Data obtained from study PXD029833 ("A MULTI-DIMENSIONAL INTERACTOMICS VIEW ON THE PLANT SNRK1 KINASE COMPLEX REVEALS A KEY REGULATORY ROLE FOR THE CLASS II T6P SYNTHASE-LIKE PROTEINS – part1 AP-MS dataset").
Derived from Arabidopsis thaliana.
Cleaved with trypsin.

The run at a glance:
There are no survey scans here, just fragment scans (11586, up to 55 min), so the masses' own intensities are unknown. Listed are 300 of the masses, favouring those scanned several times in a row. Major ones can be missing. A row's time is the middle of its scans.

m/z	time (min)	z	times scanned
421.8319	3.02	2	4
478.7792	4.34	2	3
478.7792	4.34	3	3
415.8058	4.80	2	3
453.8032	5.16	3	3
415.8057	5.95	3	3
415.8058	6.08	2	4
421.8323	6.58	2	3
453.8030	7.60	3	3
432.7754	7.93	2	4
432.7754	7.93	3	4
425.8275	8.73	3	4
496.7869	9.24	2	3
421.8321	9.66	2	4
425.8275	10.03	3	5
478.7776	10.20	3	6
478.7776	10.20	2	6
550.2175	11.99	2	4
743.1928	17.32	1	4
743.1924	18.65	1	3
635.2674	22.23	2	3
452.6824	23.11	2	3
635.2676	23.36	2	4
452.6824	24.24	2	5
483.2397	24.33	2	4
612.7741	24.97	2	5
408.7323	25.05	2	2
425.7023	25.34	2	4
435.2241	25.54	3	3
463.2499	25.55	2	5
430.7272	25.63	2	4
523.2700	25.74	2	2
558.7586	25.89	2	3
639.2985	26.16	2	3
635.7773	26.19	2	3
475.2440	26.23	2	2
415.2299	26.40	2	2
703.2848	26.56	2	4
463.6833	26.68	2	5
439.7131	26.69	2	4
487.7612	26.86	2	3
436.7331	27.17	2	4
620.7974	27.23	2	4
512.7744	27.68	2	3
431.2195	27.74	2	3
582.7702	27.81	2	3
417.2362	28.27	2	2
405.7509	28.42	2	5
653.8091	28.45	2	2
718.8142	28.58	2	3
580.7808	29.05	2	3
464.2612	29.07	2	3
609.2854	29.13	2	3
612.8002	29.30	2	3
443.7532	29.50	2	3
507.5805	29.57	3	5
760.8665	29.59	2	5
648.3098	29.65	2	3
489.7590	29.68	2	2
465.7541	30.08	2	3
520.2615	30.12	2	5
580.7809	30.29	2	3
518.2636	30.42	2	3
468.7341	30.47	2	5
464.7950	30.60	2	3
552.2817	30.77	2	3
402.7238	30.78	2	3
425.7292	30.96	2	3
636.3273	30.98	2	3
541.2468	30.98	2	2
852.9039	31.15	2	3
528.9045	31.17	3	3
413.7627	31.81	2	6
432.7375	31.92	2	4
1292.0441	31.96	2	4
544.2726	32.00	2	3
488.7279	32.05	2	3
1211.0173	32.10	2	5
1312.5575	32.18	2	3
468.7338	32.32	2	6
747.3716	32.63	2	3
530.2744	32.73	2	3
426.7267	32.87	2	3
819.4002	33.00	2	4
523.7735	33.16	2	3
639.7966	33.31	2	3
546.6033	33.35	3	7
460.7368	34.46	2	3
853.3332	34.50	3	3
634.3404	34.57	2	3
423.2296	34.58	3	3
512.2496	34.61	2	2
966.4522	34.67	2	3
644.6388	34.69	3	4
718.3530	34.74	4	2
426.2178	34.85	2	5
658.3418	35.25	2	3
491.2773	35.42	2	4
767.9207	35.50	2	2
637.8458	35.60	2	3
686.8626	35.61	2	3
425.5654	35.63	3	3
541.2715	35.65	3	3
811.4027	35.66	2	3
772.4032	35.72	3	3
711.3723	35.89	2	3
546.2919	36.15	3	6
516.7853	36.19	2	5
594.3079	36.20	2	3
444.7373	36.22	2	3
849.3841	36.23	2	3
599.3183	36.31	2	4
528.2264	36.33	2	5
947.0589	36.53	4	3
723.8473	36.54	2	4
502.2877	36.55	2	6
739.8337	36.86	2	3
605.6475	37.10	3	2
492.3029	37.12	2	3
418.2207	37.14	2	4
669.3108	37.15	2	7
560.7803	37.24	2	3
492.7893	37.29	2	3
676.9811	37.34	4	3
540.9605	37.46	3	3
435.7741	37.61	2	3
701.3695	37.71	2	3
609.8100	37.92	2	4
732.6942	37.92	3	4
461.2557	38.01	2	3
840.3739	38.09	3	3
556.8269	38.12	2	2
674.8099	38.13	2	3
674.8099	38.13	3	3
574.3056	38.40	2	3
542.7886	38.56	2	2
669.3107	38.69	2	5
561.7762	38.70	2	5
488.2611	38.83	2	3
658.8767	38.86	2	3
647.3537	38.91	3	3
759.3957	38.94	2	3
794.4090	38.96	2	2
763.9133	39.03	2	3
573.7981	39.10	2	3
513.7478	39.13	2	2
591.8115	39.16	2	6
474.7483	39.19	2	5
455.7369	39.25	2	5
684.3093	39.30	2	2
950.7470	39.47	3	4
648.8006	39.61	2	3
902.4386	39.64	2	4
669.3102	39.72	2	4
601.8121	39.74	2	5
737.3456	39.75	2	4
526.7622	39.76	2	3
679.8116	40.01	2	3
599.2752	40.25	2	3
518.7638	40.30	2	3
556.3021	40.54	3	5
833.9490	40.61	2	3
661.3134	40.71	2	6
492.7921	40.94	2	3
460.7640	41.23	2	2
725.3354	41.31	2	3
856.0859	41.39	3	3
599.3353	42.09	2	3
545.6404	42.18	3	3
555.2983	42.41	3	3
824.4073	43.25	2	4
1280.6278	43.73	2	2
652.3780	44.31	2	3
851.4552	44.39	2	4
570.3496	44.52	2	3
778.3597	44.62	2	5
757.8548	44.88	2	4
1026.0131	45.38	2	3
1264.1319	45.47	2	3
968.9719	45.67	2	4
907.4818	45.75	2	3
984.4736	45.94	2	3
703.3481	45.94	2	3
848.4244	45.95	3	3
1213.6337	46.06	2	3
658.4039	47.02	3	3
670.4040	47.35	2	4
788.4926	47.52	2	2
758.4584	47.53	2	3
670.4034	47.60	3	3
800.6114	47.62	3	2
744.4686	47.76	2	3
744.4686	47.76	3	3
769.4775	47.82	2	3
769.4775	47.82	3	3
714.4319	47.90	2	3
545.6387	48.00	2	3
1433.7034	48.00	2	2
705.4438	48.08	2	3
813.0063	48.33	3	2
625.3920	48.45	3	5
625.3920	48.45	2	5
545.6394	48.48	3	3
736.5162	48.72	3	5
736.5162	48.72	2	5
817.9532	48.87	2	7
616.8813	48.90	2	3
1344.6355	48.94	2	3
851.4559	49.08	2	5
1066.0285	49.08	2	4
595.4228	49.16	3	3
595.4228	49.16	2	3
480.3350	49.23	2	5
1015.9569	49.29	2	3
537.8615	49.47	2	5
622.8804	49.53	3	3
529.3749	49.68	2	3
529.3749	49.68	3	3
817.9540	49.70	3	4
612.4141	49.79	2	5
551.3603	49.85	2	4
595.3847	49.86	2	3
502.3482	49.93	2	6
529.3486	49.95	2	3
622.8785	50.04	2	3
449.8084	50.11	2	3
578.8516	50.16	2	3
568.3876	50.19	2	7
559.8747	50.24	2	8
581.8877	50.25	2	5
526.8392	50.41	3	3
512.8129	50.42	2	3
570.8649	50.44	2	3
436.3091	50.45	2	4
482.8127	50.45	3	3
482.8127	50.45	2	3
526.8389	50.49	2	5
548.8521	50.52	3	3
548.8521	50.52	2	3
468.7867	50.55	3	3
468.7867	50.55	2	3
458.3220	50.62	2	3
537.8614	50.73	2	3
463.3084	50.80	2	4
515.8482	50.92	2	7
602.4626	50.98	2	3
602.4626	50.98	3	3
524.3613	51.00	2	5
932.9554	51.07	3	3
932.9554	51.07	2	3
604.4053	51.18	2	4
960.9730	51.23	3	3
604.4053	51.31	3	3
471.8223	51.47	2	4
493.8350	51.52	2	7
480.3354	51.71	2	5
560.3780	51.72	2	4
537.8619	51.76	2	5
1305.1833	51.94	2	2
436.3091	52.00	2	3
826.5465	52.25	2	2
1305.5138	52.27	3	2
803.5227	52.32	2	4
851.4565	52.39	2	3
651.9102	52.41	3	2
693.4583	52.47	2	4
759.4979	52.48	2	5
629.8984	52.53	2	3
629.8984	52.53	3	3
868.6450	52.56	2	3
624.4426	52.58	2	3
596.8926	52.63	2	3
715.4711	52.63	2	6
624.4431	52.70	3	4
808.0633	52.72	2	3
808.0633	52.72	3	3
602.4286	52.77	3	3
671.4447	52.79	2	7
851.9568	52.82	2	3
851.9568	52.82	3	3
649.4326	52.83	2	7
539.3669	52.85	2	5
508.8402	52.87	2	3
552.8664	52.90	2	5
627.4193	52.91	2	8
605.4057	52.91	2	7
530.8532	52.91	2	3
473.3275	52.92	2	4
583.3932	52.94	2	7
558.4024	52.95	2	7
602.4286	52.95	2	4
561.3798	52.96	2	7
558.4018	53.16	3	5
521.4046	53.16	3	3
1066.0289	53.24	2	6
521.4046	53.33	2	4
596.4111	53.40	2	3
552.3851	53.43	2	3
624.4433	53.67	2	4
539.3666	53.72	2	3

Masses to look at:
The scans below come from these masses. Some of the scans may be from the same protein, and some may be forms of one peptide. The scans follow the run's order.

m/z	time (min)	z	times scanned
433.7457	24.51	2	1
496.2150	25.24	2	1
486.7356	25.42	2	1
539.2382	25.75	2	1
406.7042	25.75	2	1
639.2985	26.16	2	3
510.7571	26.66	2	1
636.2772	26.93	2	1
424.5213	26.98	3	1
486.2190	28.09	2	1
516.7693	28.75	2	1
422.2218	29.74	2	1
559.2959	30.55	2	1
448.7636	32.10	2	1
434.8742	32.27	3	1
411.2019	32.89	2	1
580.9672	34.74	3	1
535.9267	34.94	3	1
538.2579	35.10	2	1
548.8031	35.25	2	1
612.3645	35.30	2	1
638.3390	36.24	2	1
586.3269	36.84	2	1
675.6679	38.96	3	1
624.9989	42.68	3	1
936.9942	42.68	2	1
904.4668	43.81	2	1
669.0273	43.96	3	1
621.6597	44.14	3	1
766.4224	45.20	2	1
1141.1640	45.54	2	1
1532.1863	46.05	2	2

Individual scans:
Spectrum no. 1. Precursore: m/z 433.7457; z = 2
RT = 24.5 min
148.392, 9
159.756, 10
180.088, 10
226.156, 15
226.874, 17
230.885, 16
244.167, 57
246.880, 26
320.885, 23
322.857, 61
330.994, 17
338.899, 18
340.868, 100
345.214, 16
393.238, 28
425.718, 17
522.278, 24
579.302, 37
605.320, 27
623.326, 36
Peak labels: 244.167 y2 | 345.214 y3 | 393.238 b3 | 522.278 b4 | 623.326 b5 | 226.156 y2-H2O | 605.320 b5-H2O
Rank 1: RVHETPK
Conf.: 45%

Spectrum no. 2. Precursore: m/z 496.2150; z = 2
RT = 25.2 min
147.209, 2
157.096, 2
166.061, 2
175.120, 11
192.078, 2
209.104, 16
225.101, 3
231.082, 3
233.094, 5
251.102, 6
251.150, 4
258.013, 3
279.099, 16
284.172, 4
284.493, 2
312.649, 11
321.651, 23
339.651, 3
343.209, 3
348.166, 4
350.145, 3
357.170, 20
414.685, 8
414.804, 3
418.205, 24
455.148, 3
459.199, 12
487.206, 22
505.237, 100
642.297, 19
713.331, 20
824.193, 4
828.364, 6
Peak labels: 175.120 y1 | 418.205 y4 | 505.237 y5 | 642.297 y6 | 321.651 y6(2+) | 713.331 y7 | 357.170 y7(2+) | 828.364 y8 | 414.685 y8(2+) | 279.099 b2 | 312.649 y6-H2O(2+) | 348.166 y7-H2O(2+) | 251.102 a2 | 487.206 precursor-H2O(2+) | 209.104 int. AH
Rank 1: YDAHSGGER
Conf.: 99%

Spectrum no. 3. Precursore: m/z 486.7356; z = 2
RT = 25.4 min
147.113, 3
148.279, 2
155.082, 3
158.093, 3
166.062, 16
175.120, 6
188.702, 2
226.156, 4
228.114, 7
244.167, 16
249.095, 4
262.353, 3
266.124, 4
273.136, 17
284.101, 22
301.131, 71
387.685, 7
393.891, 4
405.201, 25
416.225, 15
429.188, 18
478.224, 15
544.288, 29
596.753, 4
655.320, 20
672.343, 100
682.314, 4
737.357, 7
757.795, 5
Peak labels: 175.120 y1 | 416.225 y4 | 544.288 y5 | 672.343 y6 | 405.201 y7(2+) | 301.131 b2 | 429.188 b3 | 158.093 y1-NH3 | 655.320 y6-NH3 | 273.136 a2 | 478.224 precursor-NH3(2+) | 155.082 int. GP | 266.124 int. HQ
Rank 1: YHQQGPSR
Conf.: 99%

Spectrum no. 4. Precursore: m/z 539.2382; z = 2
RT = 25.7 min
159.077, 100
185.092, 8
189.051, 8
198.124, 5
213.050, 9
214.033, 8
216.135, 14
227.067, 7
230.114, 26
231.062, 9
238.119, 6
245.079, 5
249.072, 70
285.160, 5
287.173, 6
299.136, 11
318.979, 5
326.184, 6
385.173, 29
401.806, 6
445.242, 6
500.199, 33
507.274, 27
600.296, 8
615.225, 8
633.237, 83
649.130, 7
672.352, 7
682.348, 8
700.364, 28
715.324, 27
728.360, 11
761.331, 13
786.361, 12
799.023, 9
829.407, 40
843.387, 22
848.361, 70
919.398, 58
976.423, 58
Peak labels: 249.072 y2 | 633.237 y6 | 761.331 y7 | 848.361 y8 | 919.398 y9 | 976.423 y10 | 159.077 b2 | 230.114 b3 | 445.242 b5 | 700.364 b8 | 829.407 b9 | 231.062 y2-H2O | 615.225 y6-H2O | 299.136 b4-H2O | 682.348 b8-H2O | 185.092 int. PS | 198.124 int. SK-H2O | 216.135 int. SK | 227.067 int. ED-H2O | 245.079 int. ED | 287.173 int. ASK | 385.173 int. PSAE | 500.199 int. PSAED
Rank 1: TGASKPSAEDD
Conf.: 99%

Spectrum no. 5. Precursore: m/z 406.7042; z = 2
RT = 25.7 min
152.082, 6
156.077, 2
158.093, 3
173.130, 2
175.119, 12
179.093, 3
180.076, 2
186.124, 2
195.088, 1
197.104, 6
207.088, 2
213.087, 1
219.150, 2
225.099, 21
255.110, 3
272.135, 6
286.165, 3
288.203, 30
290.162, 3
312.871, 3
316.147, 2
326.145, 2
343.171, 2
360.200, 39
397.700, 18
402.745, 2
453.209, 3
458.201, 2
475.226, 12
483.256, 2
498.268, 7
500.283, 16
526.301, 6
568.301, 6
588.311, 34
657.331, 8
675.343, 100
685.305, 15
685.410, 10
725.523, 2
Peak labels: 175.119 y1 | 360.200 y3 | 475.226 y4 | 588.311 y5 | 675.343 y6 | 225.099 b2 | 453.209 b4 | 158.093 y1-NH3 | 272.135 y2-NH3 | 343.171 y3-NH3 | 458.201 y4-NH3 | 657.331 y6-H2O | 207.088 b2-H2O | 197.104 a2 | 397.700 precursor-H2O(2+)
Rank 1: HSLDANR
Conf.: 99%

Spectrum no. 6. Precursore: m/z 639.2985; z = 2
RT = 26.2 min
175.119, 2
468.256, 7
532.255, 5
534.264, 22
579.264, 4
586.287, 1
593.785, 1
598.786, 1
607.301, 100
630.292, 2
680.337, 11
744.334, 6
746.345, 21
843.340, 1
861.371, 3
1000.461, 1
Peak labels: 175.119 y1 | 534.264 y5 | 746.345 y7 | 861.371 y8 | 532.255 b4 | 744.334 b6 | 468.256 b4-CH4SO | 680.337 b6-CH4SO | 607.301 precursor-CH4SO(2+) | 630.292 precursor-H2O(2+)
Rank 1: IM(ox)RDPDTGNSR
Conf.: 90%

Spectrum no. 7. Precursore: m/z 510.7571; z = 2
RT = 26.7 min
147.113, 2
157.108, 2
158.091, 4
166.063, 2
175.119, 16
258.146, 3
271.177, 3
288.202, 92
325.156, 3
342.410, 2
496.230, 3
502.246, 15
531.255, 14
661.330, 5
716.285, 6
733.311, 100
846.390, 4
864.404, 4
Peak labels: 175.119 y1 | 288.202 y2 | 864.404 y8 | 531.255 b5 | 733.311 b7 | 846.390 b8 | 157.108 y1-H2O | 158.091 y1-NH3 | 271.177 y2-NH3 | 716.285 b7-NH3 | 502.246 precursor-NH3(2+)
Rank 1: RTASDSDLR
Conf.: 99%

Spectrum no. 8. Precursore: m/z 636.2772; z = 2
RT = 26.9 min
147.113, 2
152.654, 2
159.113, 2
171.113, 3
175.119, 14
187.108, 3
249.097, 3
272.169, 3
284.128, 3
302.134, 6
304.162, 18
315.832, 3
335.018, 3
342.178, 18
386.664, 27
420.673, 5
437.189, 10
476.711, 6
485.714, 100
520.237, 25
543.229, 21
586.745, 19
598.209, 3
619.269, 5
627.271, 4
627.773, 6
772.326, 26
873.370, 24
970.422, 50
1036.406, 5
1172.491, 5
Peak labels: 175.119 y1 | 304.162 y2 | 520.237 y4 | 772.326 y6 | 386.664 y6(2+) | 873.370 y7 | 437.189 y7(2+) | 970.422 y8 | 485.714 y8(2+) | 543.229 y9(2+) | 1172.491 y10 | 586.745 y10(2+) | 187.108 b2 | 302.134 b3 | 476.711 y8-H2O(2+) | 284.128 b3-H2O | 159.113 a2 | 627.271 precursor-H2O(2+) | 627.773 precursor-H2O(2+) isotope
Rank 1: VSDPTHDSEER
Conf.: 99%

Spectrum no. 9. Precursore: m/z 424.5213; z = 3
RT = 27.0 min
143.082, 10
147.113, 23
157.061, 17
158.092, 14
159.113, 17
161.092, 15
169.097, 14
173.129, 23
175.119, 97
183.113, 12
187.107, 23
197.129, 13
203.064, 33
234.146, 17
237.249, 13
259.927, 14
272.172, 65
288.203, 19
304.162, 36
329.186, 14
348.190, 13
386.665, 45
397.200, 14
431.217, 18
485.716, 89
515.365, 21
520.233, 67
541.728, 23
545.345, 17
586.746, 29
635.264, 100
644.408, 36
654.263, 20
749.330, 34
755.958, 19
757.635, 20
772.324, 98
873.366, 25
The same neutral mass as scan 8, in a different charge state and at about the same time. The peaks in common include that scan's y1, y2, y4, y6, y6(2+), y7, y8(2+) and y10(2+).
Peak labels: 175.119 y1 | 304.162 y2 | 520.233 y4 | 635.264 y5 | 772.324 y6 | 386.665 y6(2+) | 873.366 y7 | 485.716 y8(2+) | 586.746 y10(2+) | 187.107 b2 | 158.092 y1-NH3 | 169.097 b2-H2O | 159.113 a2
Rank 1: VSDPTHDSEER
Conf.: 99%

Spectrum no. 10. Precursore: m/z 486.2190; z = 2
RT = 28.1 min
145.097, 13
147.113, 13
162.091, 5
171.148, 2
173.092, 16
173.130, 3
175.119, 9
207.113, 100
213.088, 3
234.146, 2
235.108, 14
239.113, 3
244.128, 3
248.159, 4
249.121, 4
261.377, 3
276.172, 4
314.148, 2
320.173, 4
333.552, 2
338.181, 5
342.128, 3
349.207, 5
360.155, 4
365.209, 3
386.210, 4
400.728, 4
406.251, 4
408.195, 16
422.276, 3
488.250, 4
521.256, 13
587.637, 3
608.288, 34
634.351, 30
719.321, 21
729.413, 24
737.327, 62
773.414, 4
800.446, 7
Peak labels: 147.113 y1 | 248.159 y2 | 349.207 y3 | 521.256 y5 | 608.288 y6 | 737.327 y7 | 235.108 b2 | 719.321 y7-H2O | 207.113 a2
Rank 1: SFESGDTTK
Conf.: 99%

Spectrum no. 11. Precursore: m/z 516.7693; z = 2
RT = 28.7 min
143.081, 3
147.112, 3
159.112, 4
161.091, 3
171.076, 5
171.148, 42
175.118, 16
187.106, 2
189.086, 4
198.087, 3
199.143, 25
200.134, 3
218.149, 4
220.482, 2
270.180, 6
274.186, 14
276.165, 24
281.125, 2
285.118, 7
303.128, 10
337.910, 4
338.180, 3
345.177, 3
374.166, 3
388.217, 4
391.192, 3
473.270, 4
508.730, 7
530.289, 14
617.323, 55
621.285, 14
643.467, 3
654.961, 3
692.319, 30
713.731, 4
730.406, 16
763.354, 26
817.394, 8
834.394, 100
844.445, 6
Peak labels: 147.112 y1 | 218.149 y2 | 473.270 y5 | 530.289 y6 | 617.323 y7 | 730.406 y8 | 844.445 y9 | 189.086 b2 | 303.128 b3 | 171.076 b2-H2O | 285.118 b3-H2O | 161.091 a2
Rank 1: STNISGPGTAK
Conf.: 99%

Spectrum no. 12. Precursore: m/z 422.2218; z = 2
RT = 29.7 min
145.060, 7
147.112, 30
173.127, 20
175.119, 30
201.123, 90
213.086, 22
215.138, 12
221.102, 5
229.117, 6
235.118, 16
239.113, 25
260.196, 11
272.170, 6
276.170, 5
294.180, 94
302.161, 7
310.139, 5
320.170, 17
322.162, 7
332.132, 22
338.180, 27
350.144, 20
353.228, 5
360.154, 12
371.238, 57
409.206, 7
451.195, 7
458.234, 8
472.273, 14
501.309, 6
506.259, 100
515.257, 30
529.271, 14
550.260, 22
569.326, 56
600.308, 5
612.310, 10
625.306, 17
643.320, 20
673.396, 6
Peak labels: 147.112 y1 | 294.180 y2 | 409.206 y3 | 506.259 y4 | 643.320 y5 | 322.162 y5(2+) | 201.123 b2 | 338.180 b3 | 550.260 b5 | 276.170 y2-H2O | 625.306 y5-H2O | 320.170 b3-H2O | 173.127 a2 | 213.086 int. PD | 221.102 int. TH-H2O | 235.118 int. HP | 239.113 int. TH | 350.144 int. HPD | 360.154 int. PDF | 451.195 int. THPD
Rank 1: VTHPDFK
Conf.: 99%

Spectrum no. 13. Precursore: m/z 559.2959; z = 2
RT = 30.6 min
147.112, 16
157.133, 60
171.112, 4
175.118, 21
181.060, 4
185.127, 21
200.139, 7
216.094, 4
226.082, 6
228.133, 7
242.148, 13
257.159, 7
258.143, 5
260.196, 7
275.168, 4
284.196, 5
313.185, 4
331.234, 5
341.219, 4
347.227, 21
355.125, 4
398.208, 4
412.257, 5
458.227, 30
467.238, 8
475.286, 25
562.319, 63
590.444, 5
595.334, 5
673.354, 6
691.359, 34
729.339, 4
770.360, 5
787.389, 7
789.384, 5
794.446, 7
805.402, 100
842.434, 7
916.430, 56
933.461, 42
Peak labels: 147.112 y1 | 260.196 y2 | 347.227 y3 | 475.286 y5 | 562.319 y6 | 691.359 y7 | 805.402 y8 | 933.461 y9 | 467.238 y9(2+) | 185.127 b2 | 313.185 b3 | 673.354 y7-H2O | 787.389 y8-H2O | 916.430 y9-NH3 | 458.227 y9-H2O(2+) | 157.133 a2 | 242.148 int. LQ
Rank 1: ALQNESGASIK
Conf.: 99%

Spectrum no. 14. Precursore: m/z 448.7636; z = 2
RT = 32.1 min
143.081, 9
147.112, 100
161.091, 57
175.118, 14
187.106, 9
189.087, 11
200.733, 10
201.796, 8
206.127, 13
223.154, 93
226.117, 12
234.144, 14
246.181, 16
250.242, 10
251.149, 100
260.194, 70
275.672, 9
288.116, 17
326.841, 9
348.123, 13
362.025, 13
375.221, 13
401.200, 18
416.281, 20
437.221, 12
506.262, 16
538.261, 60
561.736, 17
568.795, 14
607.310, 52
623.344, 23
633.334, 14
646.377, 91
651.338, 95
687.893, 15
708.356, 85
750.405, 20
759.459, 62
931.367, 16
Peak labels: 147.112 y1 | 246.181 y2 | 416.281 y4 | 646.377 y6 | 759.459 y7 | 251.149 b2 | 538.261 b5 | 651.338 b6 | 750.405 b7 | 633.334 b6-H2O | 223.154 a2 | 623.344 a6 | 288.116 int. TEG | 401.200 int. LTEG
Rank 1: HLTEGLVK
Conf.: 99%

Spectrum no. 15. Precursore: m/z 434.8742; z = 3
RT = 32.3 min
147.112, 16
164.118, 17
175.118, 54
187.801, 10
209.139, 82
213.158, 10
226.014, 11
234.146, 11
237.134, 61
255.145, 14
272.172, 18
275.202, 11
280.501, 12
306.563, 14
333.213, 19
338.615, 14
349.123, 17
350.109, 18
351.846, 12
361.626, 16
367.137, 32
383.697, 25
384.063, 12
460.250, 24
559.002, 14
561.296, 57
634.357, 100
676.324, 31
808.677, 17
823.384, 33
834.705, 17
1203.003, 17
Peak labels: 175.118 y1 | 272.172 y2 | 460.250 y4 | 561.296 y5 | 676.324 y6 | 823.384 y7 | 255.145 y2-NH3 | 367.137 int. DNH
Rank 1: LDNHFDTSTPR
Conf.: 98%

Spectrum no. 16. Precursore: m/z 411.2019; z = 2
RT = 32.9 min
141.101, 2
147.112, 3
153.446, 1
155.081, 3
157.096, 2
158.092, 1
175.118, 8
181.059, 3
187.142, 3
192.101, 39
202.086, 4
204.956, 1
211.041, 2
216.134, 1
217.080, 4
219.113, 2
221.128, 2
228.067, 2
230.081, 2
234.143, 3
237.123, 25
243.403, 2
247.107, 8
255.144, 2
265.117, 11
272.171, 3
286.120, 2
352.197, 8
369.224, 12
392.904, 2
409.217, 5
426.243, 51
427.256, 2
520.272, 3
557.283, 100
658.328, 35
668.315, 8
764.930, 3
Peak labels: 175.118 y1 | 272.171 y2 | 369.224 y3 | 426.243 y4 | 557.283 y5 | 658.328 y6 | 265.117 b2 | 158.092 y1-NH3 | 255.144 y2-NH3 | 352.197 y3-NH3 | 409.217 y4-NH3 | 247.107 b2-H2O | 237.123 a2 | 155.081 int. GP | 286.120 int. MGP
Rank 1: YTMGPPR
Conf.: 99%

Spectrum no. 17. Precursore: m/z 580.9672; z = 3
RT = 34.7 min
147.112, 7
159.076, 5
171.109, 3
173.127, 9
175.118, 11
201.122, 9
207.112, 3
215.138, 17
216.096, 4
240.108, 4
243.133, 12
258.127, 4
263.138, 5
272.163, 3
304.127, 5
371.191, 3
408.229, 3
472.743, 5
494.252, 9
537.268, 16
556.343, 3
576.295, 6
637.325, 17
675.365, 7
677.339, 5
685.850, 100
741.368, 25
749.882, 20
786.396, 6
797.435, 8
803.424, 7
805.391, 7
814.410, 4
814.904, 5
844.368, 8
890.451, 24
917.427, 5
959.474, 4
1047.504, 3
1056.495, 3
Peak labels: 175.118 y1 | 408.229 y6(2+) | 472.743 y7(2+) | 537.268 y8(2+) | 637.325 y10(2+) | 685.850 y11(2+) | 749.882 y12(2+) | 814.410 y13(2+) | 243.133 b2 | 371.191 b3 | 797.435 y6-H2O | 1056.495 y8-NH3 | 677.339 y11-NH3(2+) | 741.368 y12-NH3(2+) | 805.391 y13-H2O(2+) | 215.138 a2 | 173.127 int. SI-CO | 201.122 int. SI
Rank 1: LEQPSIEENQELRR
Conf.: 99%

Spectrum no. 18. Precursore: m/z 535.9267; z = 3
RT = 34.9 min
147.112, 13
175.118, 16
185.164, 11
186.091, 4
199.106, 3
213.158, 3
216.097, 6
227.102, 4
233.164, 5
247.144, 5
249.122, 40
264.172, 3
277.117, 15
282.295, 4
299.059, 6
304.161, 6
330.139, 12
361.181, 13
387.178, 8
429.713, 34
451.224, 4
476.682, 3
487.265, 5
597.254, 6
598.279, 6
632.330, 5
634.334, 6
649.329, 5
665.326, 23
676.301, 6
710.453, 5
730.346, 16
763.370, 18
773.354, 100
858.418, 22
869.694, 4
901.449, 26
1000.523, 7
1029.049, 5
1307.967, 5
Peak labels: 175.118 y1 | 304.161 y2 | 361.181 y3 | 676.301 y5 | 773.354 y6 | 387.178 y6(2+) | 901.449 y7 | 451.224 y7(2+) | 1000.523 y8 | 665.326 y11(2+) | 277.117 b2 | 330.139 y5-NH3(2+) | 249.122 a2 | 216.097 int. SQ
Rank 1: FENSQVKPWEGER
Conf.: 99%

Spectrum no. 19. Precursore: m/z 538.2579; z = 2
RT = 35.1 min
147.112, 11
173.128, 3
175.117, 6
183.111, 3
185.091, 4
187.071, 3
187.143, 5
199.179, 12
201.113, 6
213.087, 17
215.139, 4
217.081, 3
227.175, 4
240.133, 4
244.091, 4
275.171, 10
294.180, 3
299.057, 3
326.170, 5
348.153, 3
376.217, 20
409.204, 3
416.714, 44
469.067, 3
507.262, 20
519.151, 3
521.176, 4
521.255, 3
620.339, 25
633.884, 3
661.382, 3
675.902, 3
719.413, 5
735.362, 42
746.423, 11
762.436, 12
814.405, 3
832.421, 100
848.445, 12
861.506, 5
Peak labels: 147.112 y1 | 275.171 y3 | 376.217 y4 | 507.262 y5 | 620.339 y6 | 735.362 y7 | 832.421 y8 | 416.714 y8(2+) | 244.091 b3 | 814.405 y8-H2O | 185.091 int. PD-CO | 187.071 int. GE | 213.087 int. PD | 326.170 int. PDL
Rank 1: GGEPDLMTGAK
Conf.: 99%

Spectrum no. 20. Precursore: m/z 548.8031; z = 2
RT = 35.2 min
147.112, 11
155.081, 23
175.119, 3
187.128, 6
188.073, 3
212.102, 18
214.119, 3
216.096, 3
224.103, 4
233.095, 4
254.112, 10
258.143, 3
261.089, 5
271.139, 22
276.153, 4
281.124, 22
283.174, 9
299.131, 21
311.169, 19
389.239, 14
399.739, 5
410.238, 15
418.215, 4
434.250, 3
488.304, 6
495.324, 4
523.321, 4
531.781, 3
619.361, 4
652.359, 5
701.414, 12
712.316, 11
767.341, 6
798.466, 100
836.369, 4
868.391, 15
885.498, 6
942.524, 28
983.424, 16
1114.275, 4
Peak labels: 147.112 y1 | 276.153 y2 | 389.239 y3 | 488.304 y4 | 701.414 y7 | 798.466 y8 | 399.739 y8(2+) | 885.498 y9 | 942.524 y10 | 155.081 b2 | 212.102 b3 | 299.131 b4 | 258.143 y2-H2O | 434.250 y9-H2O(2+) | 281.124 b4-H2O | 271.139 a4 | 214.119 int. GGV | 311.169 int. PGGV | 410.238 int. PGGVV | 523.321 int. PGGVVL
Rank 1: GPGSPGGVVLEK
Conf.: 99%

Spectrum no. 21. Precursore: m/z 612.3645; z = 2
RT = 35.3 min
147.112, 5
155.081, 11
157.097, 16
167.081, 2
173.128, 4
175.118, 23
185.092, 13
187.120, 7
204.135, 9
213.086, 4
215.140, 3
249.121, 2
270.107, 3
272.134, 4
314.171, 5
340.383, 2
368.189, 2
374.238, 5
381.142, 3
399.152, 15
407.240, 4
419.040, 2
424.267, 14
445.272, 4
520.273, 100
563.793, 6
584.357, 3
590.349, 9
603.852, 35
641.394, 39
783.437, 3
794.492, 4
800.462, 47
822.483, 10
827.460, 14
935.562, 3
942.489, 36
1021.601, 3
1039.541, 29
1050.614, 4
Peak labels: 175.118 y1 | 800.462 y7 | 155.081 b2 | 424.267 b4 | 822.483 b8 | 935.562 b9 | 272.134 y2-NH3 | 584.357 y5-H2O | 783.437 y7-NH3 | 407.240 b4-NH3 | 794.492 a8 | 603.852 precursor-NH3(2+)
Rank 1: GPLRPTTVLNR
Conf.: 99%

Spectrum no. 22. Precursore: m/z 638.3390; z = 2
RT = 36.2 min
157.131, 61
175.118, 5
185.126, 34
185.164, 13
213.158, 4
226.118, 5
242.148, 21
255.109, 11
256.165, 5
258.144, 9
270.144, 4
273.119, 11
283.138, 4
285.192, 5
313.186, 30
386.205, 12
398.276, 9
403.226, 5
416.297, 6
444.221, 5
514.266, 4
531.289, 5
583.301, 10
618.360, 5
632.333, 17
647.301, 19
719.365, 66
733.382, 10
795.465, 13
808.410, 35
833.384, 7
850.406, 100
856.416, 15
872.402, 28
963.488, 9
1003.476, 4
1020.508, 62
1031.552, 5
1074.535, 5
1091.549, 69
Peak labels: 403.226 y3 | 531.289 y4 | 632.333 y5 | 719.365 y6 | 850.406 y7 | 963.488 y8 | 1020.508 y9 | 1091.549 y10 | 185.126 b2 | 256.165 b3 | 313.186 b4 | 258.144 y2-NH3 | 386.205 y3-NH3 | 833.384 y7-NH3 | 1003.476 y9-NH3 | 856.416 b9-NH3 | 157.131 a2 | 285.192 a4 | 242.148 int. IAG
Rank 1: AIAGIMSTQQQK
Conf.: 99%

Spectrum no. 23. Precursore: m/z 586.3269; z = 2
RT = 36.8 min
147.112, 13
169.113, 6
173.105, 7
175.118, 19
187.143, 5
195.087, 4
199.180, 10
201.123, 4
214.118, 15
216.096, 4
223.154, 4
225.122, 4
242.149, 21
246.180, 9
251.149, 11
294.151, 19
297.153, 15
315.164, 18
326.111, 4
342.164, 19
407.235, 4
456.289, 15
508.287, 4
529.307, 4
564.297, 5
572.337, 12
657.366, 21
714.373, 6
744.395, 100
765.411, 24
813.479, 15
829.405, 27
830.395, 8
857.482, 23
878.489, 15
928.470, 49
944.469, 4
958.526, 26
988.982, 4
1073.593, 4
Peak labels: 175.118 y1 | 529.307 y5 | 657.366 y7 | 744.395 y8 | 857.482 y9 | 958.526 y10 | 214.118 b2 | 315.164 b3 | 297.153 b3-H2O | 201.123 int. IS | 216.096 int. NT
Rank 1: VNTISAGPLGSR
Conf.: 90%

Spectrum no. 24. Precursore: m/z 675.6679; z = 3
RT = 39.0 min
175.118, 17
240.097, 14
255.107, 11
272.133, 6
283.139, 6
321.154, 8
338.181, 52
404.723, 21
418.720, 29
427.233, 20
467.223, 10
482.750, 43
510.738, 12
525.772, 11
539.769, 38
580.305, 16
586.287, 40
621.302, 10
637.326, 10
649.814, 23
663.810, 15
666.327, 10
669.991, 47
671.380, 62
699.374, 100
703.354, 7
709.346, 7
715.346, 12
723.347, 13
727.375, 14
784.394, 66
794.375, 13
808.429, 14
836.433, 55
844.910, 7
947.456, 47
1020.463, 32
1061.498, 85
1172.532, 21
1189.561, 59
Peak labels: 175.118 y1 | 338.181 y2 | 467.223 y3 | 580.305 y4 | 727.375 y5 | 784.394 y6 | 947.456 y7 | 1061.498 y8 | 1189.561 y9 | 663.810 y10(2+) | 637.326 y15(3+) | 272.133 b2 | 586.287 b5 | 699.374 b6 | 836.433 b7 | 418.720 b7(2+) | 482.750 b8(2+) | 539.769 b9(2+) | 621.302 b10(2+) | 649.814 b11(2+) | 723.347 b12(2+) | 321.154 y2-NH3 | 1172.532 y9-NH3 | 255.107 b2-NH3 | 671.380 a6 | 669.991 precursor-NH3(3+)
Rank 1: DRVTNLHQNYGFIEYR
Conf.: 99%

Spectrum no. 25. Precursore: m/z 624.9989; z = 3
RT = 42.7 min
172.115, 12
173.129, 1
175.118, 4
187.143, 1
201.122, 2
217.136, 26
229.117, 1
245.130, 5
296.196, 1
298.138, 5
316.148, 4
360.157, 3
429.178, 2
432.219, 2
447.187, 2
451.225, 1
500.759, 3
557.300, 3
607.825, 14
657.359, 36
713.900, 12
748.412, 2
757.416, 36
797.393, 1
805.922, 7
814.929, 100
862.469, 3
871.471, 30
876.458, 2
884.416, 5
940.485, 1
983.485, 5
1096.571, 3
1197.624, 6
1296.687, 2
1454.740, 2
Peak labels: 175.118 y1 | 432.219 y3 | 451.225 y7(2+) | 500.759 y8(2+) | 557.300 y9(2+) | 607.825 y10(2+) | 657.359 y11(2+) | 713.900 y12(2+) | 757.416 y13(2+) | 814.929 y14(2+) | 871.471 y15(2+) | 245.130 b2 | 360.157 b3 | 447.187 b4 | 884.416 y7-NH3 | 983.485 y8-NH3 | 1096.571 y9-NH3 | 1197.624 y10-NH3 | 1296.687 y11-NH3 | 748.412 y13-H2O(2+) | 805.922 y14-H2O(2+) | 862.469 y15-H2O(2+) | 429.178 b4-H2O | 217.136 a2 | 173.129 int. SI-CO | 201.122 int. SI | 229.117 int. LD | 298.138 int. LDS-H2O | 316.148 int. LDS
Rank 1: MLDSIVTLVSRPEQER
Conf.: 99%

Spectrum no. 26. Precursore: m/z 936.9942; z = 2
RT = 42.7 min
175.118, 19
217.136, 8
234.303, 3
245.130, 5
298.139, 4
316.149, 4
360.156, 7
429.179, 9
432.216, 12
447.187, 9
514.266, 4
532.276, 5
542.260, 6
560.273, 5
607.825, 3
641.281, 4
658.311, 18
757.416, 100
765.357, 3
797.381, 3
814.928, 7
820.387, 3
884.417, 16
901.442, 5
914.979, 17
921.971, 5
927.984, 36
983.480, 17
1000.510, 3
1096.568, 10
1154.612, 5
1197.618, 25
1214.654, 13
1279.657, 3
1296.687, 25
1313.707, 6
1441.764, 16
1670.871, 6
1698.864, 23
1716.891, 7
The same neutral mass as scan 25, in a different charge state and at about the same time. The peaks in common include that scan's b2, b3, b4, y1, y3, y10(2+), y13(2+) and y14(2+).
Peak labels: 175.118 y1 | 432.216 y3 | 658.311 y5 | 901.442 y7 | 1000.510 y8 | 607.825 y10(2+) | 1313.707 y11 | 757.416 y13(2+) | 814.928 y14(2+) | 245.130 b2 | 360.156 b3 | 447.187 b4 | 560.273 b5 | 1441.764 b13 | 1698.864 b15 | 641.281 y5-NH3 | 797.381 y6-NH3 | 884.417 y7-NH3 | 983.480 y8-NH3 | 1096.568 y9-NH3 | 1197.618 y10-NH3 | 1296.687 y11-NH3 | 429.179 b4-H2O | 542.260 b5-H2O | 217.136 a2 | 532.276 a5 | 1670.871 a15 | 927.984 precursor-H2O(2+) | 298.139 int. LDS-H2O | 316.149 int. LDS
Rank 1: MLDSIVTLVSRPEQER
Conf.: 99%

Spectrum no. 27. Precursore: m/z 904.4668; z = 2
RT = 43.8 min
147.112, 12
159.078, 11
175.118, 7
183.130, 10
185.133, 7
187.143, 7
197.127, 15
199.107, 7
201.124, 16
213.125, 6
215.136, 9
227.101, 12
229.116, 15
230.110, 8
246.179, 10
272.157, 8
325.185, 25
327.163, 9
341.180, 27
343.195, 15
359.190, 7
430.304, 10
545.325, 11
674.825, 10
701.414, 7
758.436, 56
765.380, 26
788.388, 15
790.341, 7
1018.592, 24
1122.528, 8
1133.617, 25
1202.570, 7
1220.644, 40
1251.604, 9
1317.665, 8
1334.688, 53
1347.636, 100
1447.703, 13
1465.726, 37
Peak labels: 147.112 y1 | 246.179 y2 | 430.304 y4 | 545.325 y5 | 701.414 y7 | 758.436 y8 | 1018.592 y10 | 1133.617 y11 | 1220.644 y12 | 1334.688 y13 | 1465.726 y14 | 215.136 b2 | 343.195 b3 | 790.341 b7 | 1317.665 y13-NH3 | 1447.703 y14-H2O | 788.388 y15-H2O(2+) | 197.127 b2-H2O | 325.185 b3-H2O | 187.143 a2 | 201.124 int. DL-CO | 229.116 int. DL | 230.110 int. TQ
Rank 1: LTQMNSDLFGGVDAIVK
Conf.: 99%

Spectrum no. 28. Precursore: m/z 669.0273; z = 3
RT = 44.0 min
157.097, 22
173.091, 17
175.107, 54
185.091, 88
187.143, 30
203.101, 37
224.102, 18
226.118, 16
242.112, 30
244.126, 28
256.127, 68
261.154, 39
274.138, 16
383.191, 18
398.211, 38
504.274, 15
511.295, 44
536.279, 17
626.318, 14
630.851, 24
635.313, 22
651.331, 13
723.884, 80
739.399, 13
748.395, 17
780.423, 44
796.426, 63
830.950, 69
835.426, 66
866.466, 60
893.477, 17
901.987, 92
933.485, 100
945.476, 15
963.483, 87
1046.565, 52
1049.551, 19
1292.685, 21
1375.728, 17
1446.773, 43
Peak labels: 261.154 y2 | 398.211 y3 | 511.295 y4 | 626.318 y5 | 739.399 y6 | 796.426 y7 | 933.485 y8 | 1046.565 y9 | 630.851 y11(2+) | 1375.728 y12 | 1446.773 y13 | 723.884 y13(2+) | 780.423 y14(2+) | 830.950 y15(2+) | 866.466 y16(2+) | 901.987 y17(2+) | 203.101 b2 | 274.138 b3 | 244.126 y2-NH3 | 893.477 y17-NH3(2+) | 185.091 b2-H2O | 256.127 b3-H2O | 175.107 a2 | 173.091 int. TA
Rank 1: TTAATIADTLLHGLDIHNK
Conf.: 99%

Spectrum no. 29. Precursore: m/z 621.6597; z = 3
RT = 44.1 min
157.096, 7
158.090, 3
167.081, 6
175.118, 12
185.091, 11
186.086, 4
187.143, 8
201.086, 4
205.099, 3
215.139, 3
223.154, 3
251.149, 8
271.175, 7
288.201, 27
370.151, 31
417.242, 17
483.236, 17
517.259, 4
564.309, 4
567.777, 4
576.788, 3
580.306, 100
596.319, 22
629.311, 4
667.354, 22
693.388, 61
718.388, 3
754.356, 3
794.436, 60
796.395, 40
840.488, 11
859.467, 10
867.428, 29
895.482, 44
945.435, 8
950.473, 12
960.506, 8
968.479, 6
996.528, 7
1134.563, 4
Peak labels: 175.118 y1 | 288.201 y2 | 417.242 y3 | 580.306 y4 | 693.388 y5 | 794.436 y6 | 895.482 y7 | 996.528 y8 | 370.151 b3 | 483.236 b4 | 596.319 b5 | 667.354 b6 | 796.395 b7 | 867.428 b8 | 968.479 b9 | 158.090 y1-NH3 | 271.175 y2-NH3 | 950.473 b9-H2O | 576.788 b11-H2O(2+) | 205.099 a2 | 187.143 int. TL-CO | 201.086 int. AE | 215.139 int. TL | 223.154 int. HL-CO | 251.149 int. HL
Rank 1: TMHLLAEATTTLYELR
Conf.: 99%

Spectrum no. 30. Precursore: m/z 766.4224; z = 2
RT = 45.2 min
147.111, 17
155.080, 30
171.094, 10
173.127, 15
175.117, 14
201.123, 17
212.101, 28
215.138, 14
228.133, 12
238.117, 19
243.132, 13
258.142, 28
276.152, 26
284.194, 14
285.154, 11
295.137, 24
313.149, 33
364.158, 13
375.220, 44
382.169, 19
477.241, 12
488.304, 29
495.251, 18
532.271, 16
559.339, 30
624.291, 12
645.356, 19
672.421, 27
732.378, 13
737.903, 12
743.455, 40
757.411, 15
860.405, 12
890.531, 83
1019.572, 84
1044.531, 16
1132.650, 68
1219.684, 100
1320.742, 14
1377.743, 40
Peak labels: 147.111 y1 | 276.152 y2 | 375.220 y3 | 488.304 y4 | 559.339 y5 | 672.421 y6 | 743.455 y7 | 890.531 y8 | 1019.572 y9 | 1132.650 y10 | 1219.684 y11 | 1320.742 y12 | 1377.743 y13 | 737.903 y14(2+) | 155.080 b2 | 212.101 b3 | 313.149 b4 | 860.405 b9 | 1044.531 b11 | 258.142 y2-H2O | 295.137 b4-H2O | 382.169 b5-H2O | 495.251 b6-H2O | 624.291 b7-H2O | 285.154 a4 | 757.411 precursor-H2O(2+) | 173.127 int. SL-CO | 201.123 int. SL | 215.138 int. LE-CO | 243.132 int. LE | 284.194 int. AIV
Rank 1: GPGTSLEFALAIVEK
Conf.: 99%

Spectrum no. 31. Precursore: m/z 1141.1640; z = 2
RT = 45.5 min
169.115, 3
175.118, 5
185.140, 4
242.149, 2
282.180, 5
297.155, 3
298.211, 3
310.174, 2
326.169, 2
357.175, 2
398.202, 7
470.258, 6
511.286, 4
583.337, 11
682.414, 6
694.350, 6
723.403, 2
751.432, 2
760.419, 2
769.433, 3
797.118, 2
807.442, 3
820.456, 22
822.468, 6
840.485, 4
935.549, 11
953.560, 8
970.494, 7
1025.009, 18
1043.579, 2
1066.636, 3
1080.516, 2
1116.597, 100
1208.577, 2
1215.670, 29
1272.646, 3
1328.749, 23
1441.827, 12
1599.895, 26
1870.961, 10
Peak labels: 310.174 y2 | 723.403 y6 | 820.456 y7 | 1116.597 y10 | 1215.670 y11 | 1328.749 y12 | 1441.827 y13 | 1599.895 y15 | 298.211 b3 | 583.337 b6 | 682.414 b7 | 840.485 b9 | 953.560 b10 | 1066.636 b11 | 822.468 b9-H2O | 935.549 b10-H2O | 242.149 int. QI | 297.155 int. PAQ | 398.202 int. AQPT | 511.286 int. PTAQI
Rank 1: ALLVDAVGTLLVPAQPTAQIYK
Conf.: 90%

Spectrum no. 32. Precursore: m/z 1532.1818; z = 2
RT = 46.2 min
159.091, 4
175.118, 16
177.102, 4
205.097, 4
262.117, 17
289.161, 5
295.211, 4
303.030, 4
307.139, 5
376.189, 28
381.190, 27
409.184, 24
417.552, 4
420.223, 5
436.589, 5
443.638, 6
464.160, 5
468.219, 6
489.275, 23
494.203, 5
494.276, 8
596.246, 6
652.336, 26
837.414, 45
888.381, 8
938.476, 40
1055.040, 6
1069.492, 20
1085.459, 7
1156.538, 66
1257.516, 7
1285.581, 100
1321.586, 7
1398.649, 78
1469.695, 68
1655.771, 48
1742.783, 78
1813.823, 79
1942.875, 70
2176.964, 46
Peak labels: 175.118 y1 | 289.161 y2 | 376.189 y3 | 489.275 y4 | 652.336 y5 | 837.414 y7 | 938.476 y8 | 1069.492 y9 | 1156.538 y10 | 1285.581 y11 | 1398.649 y12 | 1469.695 y13 | 1655.771 y15 | 1742.783 y16 | 1813.823 y17 | 1942.875 y18 | 2176.964 y20 | 205.097 b2 | 262.117 b3 | 409.184 b4 | 1321.586 b12 | 177.102 a2 | 381.190 a4
Rank 1: GFGFISYDSFEASDAAIESMTGQYLSNR
Conf.: 99%

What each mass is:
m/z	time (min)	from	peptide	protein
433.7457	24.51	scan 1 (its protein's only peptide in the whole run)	RVHETPK (only a guess)	hypothetical protein (A0A7G2EPU5), if the peptide is right (rests on one peptide)
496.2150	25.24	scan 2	YDAHSGGER	RPT2A
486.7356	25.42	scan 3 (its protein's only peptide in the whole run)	YHQQGPSR	APUM5 (rests on one peptide)
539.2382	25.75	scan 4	TGASKPSAEDD	At1g51060
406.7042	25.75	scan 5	HSLDANR	NUG2
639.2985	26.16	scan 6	IM(ox)RDPDTGNSR	Splicing factor 3B subunit 4 (A0A7G2E980)
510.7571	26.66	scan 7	RTASDSDLR	Tetratricopeptide repeat (TPR)-like superfamily protein (F4K464)
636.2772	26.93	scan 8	VSDPTHDSEER	hypothetical protein (A0A178WDD2)
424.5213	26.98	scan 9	VSDPTHDSEER	hypothetical protein (A0A178WDD2)
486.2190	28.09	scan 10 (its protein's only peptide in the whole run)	SFESGDTTK	TIM23-2 (rests on one peptide)
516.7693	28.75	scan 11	STNISGPGTAK	APUM6
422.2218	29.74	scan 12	VTHPDFK	RPT2A
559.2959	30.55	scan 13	ALQNESGASIK	hypothetical protein (A0A178WDD2)
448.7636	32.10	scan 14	HLTEGLVK	Splicing factor 3B subunit 4 (A0A7G2E980)
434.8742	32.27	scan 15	LDNHFDTSTPR	IQD14
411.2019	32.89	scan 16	YTMGPPR	-
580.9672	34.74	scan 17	LEQPSIEENQELRR	APUM6
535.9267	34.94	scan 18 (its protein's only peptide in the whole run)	FENSQVKPWEGER	BZR1 (or a close relative) (rests on one peptide)
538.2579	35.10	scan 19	GGEPDLMTGAK	NUG2
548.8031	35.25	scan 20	GPGSPGGVVLEK	IQD14
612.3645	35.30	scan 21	GPLRPTTVLNR	Nuclear nucleic acid-binding protein C1D (A0A178UE81)
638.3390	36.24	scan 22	AIAGIMSTQQQK	NUG2
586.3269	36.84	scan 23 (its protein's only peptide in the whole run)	VNTISAGPLGSR	MOD1 (rests on one peptide)
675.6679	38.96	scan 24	DRVTNLHQNYGFIEYR	Splicing factor 3B subunit 4 (A0A7G2E980)
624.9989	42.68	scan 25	MLDSIVTLVSRPEQER	CAS
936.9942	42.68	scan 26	MLDSIVTLVSRPEQER	CAS
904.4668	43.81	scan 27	LTQMNSDLFGGVDAIVK	At1g62020
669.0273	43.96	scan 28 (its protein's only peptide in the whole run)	TTAATIADTLLHGLDIHNK	At3g46220 (rests on one peptide)
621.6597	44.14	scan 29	TMHLLAEATTTLYELR	Nuclear nucleic acid-binding protein C1D (A0A178UE81)
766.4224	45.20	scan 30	GPGTSLEFALAIVEK	DJ1B
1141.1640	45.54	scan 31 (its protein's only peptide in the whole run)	ALLVDAVGTLLVPAQPTAQIYK	Haloacid dehalogenase-like hydrolase (HAD) superfamily protein (Q9ZVB6) (rests on one peptide)
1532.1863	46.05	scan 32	GFGFISYDSFEASDAAIESMTGQYLSNR	Splicing factor 3B subunit 4 (A0A7G2E980)

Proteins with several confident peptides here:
- Scans 2 and 12: 2 peptides of 26S proteasome regulatory subunit 4 homolog A (RPT2A, Q9SZD4). These scans cover residues 298-306 and 417-423 of its 443 residues.
- Scans 5, 19 and 22: 3 peptides of Nuclear/nucleolar GTPase 2 (NUG2, Q9C923). These scans cover residues 16-22, 434-444 and 495-506 of its 576 residues.
- Scans 6, 14, 24 and 32: 4 peptides of Splicing factor 3B subunit 4 (AT9943_LOCUS7050, A0A7G2E980). These scans cover residues 349-356, 443-458 and 528-566 of its 761 residues.
- Scans 8, 9 and 13: 2 peptides of hypothetical protein (At1g51580, A0A178WDD2). These scans cover residues 300-321 of its 621 residues.
- Scans 11 and 17: 2 peptides of Pumilio homolog 6, chloroplastic (APUM6, Q9C5E7). These scans cover residues 233-243 and 848-861 of its 861 residues.
- Scans 15 and 20: 2 peptides of Protein IQ-DOMAIN 14 (IQD14, Q8LPG9). These scans cover residues 511-521 and 626-637 of its 668 residues.
- Scans 21 and 29: 2 peptides of Nuclear nucleic acid-binding protein C1D (At5g25080, A0A178UE81). These scans cover residues 61-76 and 112-122 of its 217 residues.